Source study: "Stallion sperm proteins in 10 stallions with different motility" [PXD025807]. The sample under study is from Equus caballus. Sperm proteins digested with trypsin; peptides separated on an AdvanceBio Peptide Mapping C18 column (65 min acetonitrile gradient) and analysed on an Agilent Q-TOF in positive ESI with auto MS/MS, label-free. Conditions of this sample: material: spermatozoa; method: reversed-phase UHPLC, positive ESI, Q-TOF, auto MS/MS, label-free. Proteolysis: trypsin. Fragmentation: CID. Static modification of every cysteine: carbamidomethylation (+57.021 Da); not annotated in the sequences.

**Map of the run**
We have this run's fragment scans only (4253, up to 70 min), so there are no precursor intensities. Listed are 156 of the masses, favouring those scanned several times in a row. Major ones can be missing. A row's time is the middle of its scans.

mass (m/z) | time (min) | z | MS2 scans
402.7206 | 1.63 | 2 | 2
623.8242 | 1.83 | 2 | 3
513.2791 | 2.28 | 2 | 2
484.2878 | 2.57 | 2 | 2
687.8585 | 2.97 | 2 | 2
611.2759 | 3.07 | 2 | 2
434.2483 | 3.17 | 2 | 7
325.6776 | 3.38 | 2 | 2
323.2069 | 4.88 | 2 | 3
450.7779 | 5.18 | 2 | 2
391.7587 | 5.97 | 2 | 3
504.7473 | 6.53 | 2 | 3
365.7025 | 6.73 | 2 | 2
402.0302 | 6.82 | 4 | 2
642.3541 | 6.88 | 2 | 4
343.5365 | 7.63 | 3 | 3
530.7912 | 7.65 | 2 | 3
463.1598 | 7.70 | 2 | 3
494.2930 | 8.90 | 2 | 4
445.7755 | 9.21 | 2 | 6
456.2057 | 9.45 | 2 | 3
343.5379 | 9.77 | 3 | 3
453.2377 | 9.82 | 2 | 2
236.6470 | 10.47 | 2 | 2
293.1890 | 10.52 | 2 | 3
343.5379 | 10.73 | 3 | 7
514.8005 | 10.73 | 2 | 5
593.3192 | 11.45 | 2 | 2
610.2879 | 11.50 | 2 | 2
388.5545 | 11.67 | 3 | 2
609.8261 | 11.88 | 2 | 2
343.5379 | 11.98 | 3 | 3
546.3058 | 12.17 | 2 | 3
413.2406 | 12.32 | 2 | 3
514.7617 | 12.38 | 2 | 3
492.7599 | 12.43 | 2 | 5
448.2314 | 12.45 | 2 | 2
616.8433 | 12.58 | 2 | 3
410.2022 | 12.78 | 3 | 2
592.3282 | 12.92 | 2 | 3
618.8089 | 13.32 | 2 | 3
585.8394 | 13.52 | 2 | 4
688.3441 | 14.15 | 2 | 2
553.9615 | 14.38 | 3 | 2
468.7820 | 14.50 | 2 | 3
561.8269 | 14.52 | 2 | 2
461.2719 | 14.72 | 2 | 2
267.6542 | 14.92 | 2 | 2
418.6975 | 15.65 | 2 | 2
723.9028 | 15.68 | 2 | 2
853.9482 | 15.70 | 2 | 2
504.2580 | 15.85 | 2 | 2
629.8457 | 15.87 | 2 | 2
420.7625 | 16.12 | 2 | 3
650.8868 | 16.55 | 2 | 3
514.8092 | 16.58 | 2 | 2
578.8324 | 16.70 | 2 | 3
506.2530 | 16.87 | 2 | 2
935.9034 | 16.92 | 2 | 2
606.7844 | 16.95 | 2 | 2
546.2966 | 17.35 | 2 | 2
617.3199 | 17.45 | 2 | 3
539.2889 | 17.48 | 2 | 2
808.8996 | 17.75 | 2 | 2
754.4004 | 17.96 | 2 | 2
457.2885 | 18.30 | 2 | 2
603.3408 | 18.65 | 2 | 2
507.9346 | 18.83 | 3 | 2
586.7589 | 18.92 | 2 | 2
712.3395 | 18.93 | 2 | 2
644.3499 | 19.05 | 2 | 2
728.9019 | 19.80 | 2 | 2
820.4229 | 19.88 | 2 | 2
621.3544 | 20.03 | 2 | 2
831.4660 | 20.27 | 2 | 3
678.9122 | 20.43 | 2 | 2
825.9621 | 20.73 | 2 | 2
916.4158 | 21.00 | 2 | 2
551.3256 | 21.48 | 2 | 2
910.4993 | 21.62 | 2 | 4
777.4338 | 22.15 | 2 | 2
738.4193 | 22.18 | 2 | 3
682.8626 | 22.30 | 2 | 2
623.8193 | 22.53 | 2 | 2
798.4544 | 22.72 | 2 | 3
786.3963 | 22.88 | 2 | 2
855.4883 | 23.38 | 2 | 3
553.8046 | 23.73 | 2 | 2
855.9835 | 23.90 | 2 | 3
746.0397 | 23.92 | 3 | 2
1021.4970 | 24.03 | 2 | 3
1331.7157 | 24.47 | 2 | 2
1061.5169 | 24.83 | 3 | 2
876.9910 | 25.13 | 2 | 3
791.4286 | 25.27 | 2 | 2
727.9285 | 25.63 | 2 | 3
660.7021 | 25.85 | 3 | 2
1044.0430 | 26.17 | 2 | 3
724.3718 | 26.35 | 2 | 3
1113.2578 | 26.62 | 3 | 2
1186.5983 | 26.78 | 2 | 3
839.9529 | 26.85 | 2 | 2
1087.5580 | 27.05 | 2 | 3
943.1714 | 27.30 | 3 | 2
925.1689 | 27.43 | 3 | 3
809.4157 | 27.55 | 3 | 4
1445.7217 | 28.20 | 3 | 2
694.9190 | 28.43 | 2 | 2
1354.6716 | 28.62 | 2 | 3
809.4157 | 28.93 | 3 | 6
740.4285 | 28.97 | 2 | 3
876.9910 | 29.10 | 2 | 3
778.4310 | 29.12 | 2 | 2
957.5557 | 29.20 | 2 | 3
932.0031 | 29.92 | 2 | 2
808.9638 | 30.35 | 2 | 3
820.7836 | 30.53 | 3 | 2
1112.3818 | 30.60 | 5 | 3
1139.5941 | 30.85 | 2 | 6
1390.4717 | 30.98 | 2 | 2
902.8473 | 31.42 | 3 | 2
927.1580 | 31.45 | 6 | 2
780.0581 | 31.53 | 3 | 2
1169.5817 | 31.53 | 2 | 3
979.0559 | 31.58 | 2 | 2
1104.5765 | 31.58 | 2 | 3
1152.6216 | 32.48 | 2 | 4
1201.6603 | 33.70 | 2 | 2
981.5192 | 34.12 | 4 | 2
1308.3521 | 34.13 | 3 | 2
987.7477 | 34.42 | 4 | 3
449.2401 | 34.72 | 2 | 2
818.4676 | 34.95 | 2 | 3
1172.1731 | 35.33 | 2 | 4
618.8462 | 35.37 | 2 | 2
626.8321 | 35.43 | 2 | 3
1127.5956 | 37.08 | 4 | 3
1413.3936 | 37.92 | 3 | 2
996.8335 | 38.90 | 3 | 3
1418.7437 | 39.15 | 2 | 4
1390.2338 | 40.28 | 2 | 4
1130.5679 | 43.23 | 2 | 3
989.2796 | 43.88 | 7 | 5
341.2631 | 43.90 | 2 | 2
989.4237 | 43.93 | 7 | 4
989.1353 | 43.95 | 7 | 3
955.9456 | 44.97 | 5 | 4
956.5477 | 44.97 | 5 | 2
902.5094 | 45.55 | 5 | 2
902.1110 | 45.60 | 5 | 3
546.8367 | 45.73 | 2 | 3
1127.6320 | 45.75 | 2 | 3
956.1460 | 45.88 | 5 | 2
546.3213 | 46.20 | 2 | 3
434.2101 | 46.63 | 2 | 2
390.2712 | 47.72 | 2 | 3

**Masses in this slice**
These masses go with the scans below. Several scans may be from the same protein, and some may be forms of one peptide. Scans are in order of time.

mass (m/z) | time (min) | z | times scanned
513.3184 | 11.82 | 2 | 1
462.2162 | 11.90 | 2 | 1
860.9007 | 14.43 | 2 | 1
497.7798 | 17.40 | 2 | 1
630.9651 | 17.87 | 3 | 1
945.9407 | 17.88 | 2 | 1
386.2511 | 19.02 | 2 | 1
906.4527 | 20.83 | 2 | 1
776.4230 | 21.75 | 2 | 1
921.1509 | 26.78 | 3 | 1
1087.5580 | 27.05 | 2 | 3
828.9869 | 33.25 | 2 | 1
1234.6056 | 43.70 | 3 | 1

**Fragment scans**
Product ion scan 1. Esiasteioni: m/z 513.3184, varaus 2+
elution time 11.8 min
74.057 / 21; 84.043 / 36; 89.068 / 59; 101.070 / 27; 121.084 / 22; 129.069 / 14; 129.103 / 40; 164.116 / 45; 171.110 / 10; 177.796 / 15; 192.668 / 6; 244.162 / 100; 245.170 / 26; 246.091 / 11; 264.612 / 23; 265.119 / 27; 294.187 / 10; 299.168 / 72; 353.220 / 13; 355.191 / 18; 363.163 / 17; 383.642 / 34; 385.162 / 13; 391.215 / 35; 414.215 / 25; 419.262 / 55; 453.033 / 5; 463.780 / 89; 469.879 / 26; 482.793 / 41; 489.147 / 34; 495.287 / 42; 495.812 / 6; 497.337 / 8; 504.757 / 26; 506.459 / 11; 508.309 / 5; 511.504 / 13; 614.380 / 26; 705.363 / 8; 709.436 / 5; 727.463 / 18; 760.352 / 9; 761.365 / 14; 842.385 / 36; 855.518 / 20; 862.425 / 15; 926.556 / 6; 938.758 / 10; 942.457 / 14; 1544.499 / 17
Interpretation: VAQILKEPK
How sure: 99%
Other contenders: none found
Assignments: 84.04 [immonium E-H2O], 101.07 [immonium Q], 171.11 [b2], 244.16 [y2], 299.17 [b3], 355.19 [y3-H2O], 419.26 [y7-H2O(2+)], 463.78 [y8(2+)], 508.31 [b5-NH3], 614.38 [y5], 727.46 [y6], 855.52 [y7], 926.56 [y8]

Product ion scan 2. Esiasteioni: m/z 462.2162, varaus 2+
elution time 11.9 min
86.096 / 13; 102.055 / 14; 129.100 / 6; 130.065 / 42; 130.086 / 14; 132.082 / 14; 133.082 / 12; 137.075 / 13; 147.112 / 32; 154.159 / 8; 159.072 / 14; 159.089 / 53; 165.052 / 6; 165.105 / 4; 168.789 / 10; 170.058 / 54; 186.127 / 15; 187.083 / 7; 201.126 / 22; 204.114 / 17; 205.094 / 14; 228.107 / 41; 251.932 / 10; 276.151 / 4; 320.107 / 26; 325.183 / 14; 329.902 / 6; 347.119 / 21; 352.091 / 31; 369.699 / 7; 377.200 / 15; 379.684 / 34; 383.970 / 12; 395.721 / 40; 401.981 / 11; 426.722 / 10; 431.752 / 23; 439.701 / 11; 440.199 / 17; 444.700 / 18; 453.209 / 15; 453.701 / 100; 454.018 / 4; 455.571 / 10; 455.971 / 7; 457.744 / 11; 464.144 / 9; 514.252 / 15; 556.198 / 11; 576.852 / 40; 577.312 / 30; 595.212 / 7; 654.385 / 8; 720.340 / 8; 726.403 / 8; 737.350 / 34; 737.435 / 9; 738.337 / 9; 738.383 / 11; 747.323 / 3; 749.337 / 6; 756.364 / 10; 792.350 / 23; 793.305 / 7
Interpretation: WCSLTEK
How sure: 98%
Other contenders: none found
Assignments: 86.10 [immonium L/I], 102.06 [immonium E], 129.10 [y1-H2O], 130.09 [y1-NH3], 147.11 [y1], 159.09 [immonium W], 276.15 [y2], 347.12 [b2], 377.20 [y3], 453.21 [precursor-H2O(2+)], 453.70 [precursor-NH3(2+)], 577.31 [y5], 737.35 [y6]

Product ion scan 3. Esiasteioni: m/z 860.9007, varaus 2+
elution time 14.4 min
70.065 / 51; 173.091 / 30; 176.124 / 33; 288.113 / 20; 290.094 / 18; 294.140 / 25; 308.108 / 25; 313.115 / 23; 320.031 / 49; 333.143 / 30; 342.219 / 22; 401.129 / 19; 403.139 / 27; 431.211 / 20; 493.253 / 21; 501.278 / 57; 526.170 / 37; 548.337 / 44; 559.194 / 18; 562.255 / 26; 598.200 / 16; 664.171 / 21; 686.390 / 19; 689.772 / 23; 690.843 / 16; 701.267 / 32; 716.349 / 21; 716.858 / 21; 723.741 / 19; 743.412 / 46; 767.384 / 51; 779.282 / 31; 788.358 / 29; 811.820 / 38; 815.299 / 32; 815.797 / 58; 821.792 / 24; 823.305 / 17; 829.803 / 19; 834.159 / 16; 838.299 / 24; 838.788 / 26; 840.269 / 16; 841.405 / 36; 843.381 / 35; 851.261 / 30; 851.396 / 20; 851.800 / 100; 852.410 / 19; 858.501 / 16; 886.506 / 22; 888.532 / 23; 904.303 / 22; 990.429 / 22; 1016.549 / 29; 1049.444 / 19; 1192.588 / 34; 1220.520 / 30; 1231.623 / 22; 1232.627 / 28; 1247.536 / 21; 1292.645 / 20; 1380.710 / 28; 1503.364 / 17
Interpretation: SSDAESEESLGKPWAK
How sure: 90%
Other contenders: none found
Assignments: 70.07 [immonium P], 290.09 [b3], 501.28 [y4], 559.19 [b6-H2O], 686.39 [y6], 716.35 [y13(2+)], 886.51 [y8], 904.30 [b9-H2O], 1220.52 [b12], 1231.62 [y11], 1232.63 [y11+i]

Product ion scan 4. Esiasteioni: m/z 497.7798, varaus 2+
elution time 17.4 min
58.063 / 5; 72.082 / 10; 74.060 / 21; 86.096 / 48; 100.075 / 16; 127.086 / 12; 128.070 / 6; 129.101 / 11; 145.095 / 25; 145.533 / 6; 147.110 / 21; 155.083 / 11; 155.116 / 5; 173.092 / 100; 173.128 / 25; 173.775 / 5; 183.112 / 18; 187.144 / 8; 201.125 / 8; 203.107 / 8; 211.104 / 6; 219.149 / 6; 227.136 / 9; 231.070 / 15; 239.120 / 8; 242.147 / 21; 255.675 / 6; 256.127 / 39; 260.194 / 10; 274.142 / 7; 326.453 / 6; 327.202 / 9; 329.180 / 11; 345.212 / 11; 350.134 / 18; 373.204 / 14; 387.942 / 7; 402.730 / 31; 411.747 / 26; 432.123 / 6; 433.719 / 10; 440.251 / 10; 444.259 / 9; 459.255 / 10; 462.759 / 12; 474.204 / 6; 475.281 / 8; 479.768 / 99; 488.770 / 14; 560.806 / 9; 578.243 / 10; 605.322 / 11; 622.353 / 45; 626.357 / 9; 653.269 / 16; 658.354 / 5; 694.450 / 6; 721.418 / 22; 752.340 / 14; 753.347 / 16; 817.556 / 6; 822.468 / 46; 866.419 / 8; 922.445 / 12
Interpretation: ATTVFNTLK
How sure: 99%
Other contenders: none found
Assignments: 72.08 [immonium V], 74.06 [immonium T], 86.10 [immonium L/I], 129.10 [y1-H2O], 145.10 [a2], 155.08 [b2-H2O], 173.09 [b2], 256.13 [b3-H2O], 260.19 [y2], 274.14 [b3], 329.18 [internal-NTL], 345.21 [a4], 373.20 [b4], 402.73 [y7-H2O(2+)], 411.75 [y7(2+)], 475.28 [y4], 488.77 [precursor-H2O(2+)], 605.32 [y5-NH3], 622.35 [y5], 721.42 [y6], 822.47 [y7]

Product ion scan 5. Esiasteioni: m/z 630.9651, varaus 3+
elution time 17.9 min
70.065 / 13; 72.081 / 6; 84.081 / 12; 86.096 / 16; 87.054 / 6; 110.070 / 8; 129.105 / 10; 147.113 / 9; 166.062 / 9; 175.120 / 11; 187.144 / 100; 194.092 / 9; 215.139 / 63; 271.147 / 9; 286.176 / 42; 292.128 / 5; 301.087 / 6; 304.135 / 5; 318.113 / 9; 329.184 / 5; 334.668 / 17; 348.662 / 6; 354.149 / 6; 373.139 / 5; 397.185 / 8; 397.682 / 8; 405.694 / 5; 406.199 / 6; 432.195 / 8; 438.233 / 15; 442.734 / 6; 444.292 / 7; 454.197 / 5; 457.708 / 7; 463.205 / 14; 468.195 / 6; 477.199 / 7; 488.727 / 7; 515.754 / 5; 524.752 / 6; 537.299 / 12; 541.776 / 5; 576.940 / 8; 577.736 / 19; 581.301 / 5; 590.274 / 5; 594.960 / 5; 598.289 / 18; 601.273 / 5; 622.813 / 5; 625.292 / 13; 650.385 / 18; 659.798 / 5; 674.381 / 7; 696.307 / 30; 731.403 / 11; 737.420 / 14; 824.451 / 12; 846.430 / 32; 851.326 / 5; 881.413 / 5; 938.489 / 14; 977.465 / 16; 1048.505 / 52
Interpretation: DGIHCLPCNSSLVYGAK
How sure: 99%
Other contenders: none found
Assignments: 70.07 [immonium P], 72.08 [immonium V], 84.08 [immonium K-NH3], 86.10 [immonium L/I], 87.05 [immonium N], 110.07 [immonium H], 147.11 [y1], 292.13 [internal-YGA], 348.66 [b6(2+)], 397.19 [b7(2+)], 438.23 [y4], 468.20 [b8-H2O(2+)], 477.20 [b8(2+)], 537.30 [y5], 577.74 [b10(2+)], 598.29 [y11(2+)], 625.29 [precursor-NH3(3+)], 650.39 [y6], 696.31 [b6], 737.42 [y7], 824.45 [y8], 938.49 [y9]

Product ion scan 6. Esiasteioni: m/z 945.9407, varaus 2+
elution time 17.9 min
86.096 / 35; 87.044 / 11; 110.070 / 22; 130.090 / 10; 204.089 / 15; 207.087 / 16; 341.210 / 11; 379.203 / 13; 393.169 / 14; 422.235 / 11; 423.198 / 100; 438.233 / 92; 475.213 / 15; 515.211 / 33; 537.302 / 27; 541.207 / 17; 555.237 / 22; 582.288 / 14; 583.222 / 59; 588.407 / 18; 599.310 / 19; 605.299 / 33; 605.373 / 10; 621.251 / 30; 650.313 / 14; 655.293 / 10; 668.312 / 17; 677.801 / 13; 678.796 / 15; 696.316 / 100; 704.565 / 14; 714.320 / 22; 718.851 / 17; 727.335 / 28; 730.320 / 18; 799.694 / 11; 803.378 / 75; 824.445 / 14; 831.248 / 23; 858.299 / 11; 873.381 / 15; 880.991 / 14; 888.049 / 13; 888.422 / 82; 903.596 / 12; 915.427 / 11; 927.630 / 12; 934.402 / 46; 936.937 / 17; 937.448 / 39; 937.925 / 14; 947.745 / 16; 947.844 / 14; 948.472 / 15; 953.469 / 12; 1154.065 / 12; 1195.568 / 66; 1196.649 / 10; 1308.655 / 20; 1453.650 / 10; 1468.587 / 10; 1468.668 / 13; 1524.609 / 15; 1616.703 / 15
The same neutral mass as scan 5, in a different charge state and at about the same time. Recurring here: scan 5's b6, y4, y5 and y8.
Interpretation: DGIHCLPCNSSLVYGAK
How sure: 99%
Other contenders: none found
Assignments: 86.10 [immonium L/I], 110.07 [immonium H], 423.20 [b4], 438.23 [y4], 537.30 [y5], 583.22 [b5], 621.25 [b11(2+)], 668.31 [a6], 677.80 [b12(2+)], 696.32 [b6], 727.34 [b13(2+)], 803.38 [y14(2+)], 824.45 [y8], 888.42 [y16(2+)], 936.94 [precursor-H2O(2+)], 937.45 [precursor-NH3(2+)], 1195.57 [y11], 1308.66 [y12], 1453.65 [b13], 1468.67 [y13], 1616.70 [b14]

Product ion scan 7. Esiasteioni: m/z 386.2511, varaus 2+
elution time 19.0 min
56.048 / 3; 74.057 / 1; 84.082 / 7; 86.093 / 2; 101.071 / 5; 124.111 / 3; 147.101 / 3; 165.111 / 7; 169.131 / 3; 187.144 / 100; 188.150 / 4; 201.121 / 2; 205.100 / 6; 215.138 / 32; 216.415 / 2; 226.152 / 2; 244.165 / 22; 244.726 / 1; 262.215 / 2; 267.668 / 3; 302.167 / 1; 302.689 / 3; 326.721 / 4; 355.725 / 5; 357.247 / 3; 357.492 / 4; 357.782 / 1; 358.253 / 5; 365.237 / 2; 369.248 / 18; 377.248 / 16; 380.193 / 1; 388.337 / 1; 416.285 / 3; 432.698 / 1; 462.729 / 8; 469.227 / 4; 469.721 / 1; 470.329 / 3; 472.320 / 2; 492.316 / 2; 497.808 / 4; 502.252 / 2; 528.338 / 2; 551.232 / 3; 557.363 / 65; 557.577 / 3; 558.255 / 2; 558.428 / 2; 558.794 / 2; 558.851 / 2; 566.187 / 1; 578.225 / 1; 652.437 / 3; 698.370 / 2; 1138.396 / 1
Interpretation: TISLLPK
How sure: 85%
Other contenders: none found
Assignments: 84.08 [immonium K-NH3], 86.09 [immonium L/I], 187.14 [a2], 201.12 [internal-IS], 215.14 [b2], 226.15 [y2-H2O], 244.17 [y2], 302.17 [b3], 326.72 [y6-H2O(2+)], 357.25 [y3], 377.25 [precursor-H2O(2+)], 470.33 [y4], 528.34 [b5], 557.36 [y5], 652.44 [y6-H2O]

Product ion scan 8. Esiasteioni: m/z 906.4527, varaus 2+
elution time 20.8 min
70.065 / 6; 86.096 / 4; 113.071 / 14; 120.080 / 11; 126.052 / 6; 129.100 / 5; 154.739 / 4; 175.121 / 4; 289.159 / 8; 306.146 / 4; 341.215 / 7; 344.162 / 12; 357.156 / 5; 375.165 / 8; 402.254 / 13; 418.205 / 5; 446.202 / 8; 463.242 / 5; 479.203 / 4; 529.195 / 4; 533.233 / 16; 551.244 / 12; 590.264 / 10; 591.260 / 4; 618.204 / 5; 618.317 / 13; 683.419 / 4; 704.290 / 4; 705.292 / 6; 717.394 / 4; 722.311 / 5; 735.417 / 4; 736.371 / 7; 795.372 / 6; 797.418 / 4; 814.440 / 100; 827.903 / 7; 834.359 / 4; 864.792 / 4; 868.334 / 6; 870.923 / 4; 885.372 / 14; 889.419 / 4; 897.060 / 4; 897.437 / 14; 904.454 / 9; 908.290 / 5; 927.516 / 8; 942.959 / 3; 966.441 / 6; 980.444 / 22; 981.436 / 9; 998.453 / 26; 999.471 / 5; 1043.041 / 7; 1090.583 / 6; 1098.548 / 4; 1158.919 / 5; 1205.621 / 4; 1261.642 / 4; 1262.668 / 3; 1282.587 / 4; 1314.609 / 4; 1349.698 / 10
Interpretation: ASFGTSGNYIPVSELNR
How sure: 99%
Other contenders: none found
Assignments: 70.07 [immonium P], 86.10 [immonium L/I], 120.08 [immonium F], 175.12 [y1], 289.16 [y2], 306.15 [b3], 446.20 [b5-H2O], 533.23 [b6-H2O], 551.24 [b6], 590.26 [b7-H2O], 618.32 [y5], 704.29 [b8-H2O], 705.29 [b8-NH3], 717.39 [y6], 722.31 [b8], 797.42 [y7-NH3], 814.44 [y7], 868.33 [b9-NH3], 870.92 [y16(2+)], 885.37 [b9], 897.44 [precursor-H2O(2+)], 927.52 [y8], 980.44 [b10-H2O], 981.44 [b10-NH3], 998.45 [b10], 1090.58 [y9], 1261.64 [y11]

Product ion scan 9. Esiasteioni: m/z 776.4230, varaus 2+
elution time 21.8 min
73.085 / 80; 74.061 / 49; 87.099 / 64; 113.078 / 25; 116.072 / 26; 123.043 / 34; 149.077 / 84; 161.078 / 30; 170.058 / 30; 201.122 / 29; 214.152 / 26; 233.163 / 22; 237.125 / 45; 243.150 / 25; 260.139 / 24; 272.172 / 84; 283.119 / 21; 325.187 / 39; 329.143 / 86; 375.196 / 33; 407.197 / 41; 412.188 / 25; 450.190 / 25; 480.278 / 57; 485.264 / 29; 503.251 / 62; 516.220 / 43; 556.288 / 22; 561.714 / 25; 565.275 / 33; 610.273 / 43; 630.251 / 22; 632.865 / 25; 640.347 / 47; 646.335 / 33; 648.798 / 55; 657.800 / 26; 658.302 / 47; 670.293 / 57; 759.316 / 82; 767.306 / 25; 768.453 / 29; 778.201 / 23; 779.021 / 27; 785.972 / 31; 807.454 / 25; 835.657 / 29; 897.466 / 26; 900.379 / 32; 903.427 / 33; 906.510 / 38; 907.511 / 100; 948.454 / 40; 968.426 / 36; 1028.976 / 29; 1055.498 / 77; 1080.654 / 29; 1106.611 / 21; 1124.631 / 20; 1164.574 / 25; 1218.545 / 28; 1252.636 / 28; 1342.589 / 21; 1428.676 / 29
Interpretation: TWGTSLPLSSLHPR
How sure: 65%
Other contenders: none found
Assignments: 74.06 [a1], 260.14 [a2], 272.17 [y2], 632.87 [y12(2+)], 906.51 [y8], 1106.61 [y10]

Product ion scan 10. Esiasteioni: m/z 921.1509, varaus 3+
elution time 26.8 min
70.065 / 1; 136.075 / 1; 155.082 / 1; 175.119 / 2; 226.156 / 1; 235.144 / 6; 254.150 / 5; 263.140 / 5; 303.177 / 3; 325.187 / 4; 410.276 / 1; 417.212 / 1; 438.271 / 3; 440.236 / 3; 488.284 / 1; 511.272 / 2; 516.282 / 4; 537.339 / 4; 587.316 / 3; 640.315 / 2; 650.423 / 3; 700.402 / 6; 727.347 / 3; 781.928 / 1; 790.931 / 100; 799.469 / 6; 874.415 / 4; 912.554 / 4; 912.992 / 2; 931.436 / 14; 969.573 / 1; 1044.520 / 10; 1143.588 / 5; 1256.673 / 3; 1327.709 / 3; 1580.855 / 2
Interpretation: KQVTVCGAAIFCVAVFSLYLMLDR
How sure: 60%
Other contenders: PGWVCSRPRRLQWTWLGHAELR (confidence 15%)
More than one sequence is compatible with the scan.
Assignments for the leading candidate: 136.08 [immonium Y], 175.12 [y1], 1256.67 [y10], 1327.71 [y11]

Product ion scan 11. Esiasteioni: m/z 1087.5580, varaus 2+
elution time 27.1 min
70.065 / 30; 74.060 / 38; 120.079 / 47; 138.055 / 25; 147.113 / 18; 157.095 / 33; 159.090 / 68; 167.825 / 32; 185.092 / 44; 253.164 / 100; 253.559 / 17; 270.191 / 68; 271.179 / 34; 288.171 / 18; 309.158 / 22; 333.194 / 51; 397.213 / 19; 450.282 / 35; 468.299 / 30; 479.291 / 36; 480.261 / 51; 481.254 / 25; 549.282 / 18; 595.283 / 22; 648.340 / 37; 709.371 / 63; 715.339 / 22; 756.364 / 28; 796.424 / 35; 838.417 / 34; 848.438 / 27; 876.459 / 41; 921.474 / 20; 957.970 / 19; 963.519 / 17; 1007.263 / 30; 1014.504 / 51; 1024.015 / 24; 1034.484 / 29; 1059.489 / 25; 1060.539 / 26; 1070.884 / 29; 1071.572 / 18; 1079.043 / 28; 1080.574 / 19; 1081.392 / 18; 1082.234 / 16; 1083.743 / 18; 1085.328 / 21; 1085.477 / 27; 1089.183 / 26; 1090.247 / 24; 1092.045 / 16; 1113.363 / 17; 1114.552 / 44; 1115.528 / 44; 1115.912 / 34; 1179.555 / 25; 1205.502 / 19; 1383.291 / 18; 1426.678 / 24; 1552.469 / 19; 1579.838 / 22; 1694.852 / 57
Interpretation: LRPTPFPMSSPSPALDFWK
How sure: 90%
Other contenders: none found
Assignments: 70.07 [immonium P], 74.06 [immonium T], 120.08 [immonium F], 147.11 [y1], 157.10 [internal-SP-CO], 159.09 [immonium W], 185.09 [internal-SP], 253.16 [b2-NH3], 270.19 [b2], 333.19 [y2], 450.28 [b4-H2O], 468.30 [b4], 480.26 [y3], 549.28 [b10-NH3(2+)], 595.28 [y4], 876.46 [y7], 921.47 [b17(2+)], 1014.50 [b18(2+)], 1060.54 [y9], 1079.04 [precursor-NH3(2+)], 1114.55 [b10], 1579.84 [b15], 1694.85 [b16]

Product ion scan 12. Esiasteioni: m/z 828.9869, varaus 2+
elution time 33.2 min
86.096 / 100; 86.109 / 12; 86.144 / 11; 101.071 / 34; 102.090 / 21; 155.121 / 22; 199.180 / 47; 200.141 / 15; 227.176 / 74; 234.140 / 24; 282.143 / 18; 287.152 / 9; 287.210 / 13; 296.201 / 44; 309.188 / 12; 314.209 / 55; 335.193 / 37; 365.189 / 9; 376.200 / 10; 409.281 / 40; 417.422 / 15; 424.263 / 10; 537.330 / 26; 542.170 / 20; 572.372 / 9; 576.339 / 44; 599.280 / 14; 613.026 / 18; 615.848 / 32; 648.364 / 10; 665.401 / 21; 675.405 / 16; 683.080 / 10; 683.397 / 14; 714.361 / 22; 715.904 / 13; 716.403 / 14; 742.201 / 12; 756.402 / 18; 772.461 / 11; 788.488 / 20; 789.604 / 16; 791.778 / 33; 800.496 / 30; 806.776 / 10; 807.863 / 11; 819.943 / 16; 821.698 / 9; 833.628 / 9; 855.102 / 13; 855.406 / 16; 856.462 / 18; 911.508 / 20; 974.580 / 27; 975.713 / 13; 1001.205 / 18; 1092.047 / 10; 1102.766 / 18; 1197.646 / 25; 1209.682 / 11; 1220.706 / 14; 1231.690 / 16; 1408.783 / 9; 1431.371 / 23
Interpretation: LISIQQWLVQLTSK
How sure: 99%
Other contenders: none found
Assignments: 86.10 [immonium L/I], 101.07 [immonium Q], 199.18 [a2], 227.18 [b2], 234.14 [y2], 296.20 [b3-H2O], 314.21 [b3], 335.19 [y3], 409.28 [b4-H2O], 537.33 [b5-H2O], 576.34 [y5], 615.85 [y10(2+)], 665.40 [b6-H2O], 675.41 [y6], 683.40 [b6], 715.90 [y12(2+)], 716.40 [y12(2+)+i], 772.46 [y13(2+)], 788.49 [y7], 974.58 [y8], 1209.68 [b10]

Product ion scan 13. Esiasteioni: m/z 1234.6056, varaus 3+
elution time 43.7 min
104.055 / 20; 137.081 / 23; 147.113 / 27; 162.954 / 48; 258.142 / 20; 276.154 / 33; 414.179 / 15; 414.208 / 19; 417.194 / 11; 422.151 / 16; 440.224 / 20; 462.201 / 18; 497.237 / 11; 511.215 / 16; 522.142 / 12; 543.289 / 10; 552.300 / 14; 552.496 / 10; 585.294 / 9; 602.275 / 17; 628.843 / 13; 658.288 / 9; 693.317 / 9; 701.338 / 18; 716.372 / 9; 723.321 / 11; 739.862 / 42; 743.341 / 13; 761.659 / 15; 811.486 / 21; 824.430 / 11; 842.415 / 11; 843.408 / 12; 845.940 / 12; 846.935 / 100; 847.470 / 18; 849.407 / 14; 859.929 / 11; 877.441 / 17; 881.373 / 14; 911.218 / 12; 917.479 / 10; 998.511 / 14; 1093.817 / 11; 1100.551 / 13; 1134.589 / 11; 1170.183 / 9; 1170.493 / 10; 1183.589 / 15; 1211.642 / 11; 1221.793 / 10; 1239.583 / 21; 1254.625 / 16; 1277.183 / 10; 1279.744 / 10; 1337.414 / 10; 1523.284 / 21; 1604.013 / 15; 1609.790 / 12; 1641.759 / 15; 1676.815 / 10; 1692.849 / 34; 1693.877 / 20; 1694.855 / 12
Interpretation: AVDWWALGVLIYEMAAGYPPFFADQPIQIYEK
How sure: 90%
Other contenders: none found
Assignments: 104.06 [immonium M], 147.11 [y1], 258.14 [a3], 276.15 [y2], 552.30 [y4], 658.29 [b5], 842.42 [b7], 846.94 [y14(2+)], 998.51 [b9], 1239.58 [y21(2+)], 1692.85 [y14]

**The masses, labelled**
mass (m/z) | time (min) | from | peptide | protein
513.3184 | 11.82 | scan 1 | VAQILKEPK | ATP5PO
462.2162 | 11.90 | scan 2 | WCSLTEK | Fibronectin type-II domain-containing protein (A0A3Q2HNU3)
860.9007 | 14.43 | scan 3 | SSDAESEESLGKPWAK | CYLC1
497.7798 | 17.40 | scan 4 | ATTVFNTLK | SPESP1
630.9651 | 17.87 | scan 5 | DGIHCLPCNSSLVYGAK | ZPBP
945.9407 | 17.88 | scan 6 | DGIHCLPCNSSLVYGAK | ZPBP
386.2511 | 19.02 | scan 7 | TISLLPK | PEBP4
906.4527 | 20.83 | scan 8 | ASFGTSGNYIPVSELNR | Cylicin N-terminal domain-containing protein (A0A3Q2IFN4)
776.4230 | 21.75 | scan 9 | TWGTSLPLSSLHPR (uncertain) | PRSS54, if the peptide is right
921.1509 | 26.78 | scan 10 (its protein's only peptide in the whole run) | KQVTVCGAAIFCVAVFSLYLMLDR (uncertain) | MAN2A2, if the peptide is right (rests on one peptide)
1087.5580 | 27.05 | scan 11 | LRPTPFPMSSPSPALDFWK | Chromosome 5 C1orf56 homolog (A0A9L0SLJ4)
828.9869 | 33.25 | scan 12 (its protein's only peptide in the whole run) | LISIQQWLVQLTSK | MT-ATP6 (rests on one peptide)
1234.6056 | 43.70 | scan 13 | AVDWWALGVLIYEMAAGYPPFFADQPIQIYEK | PRKACA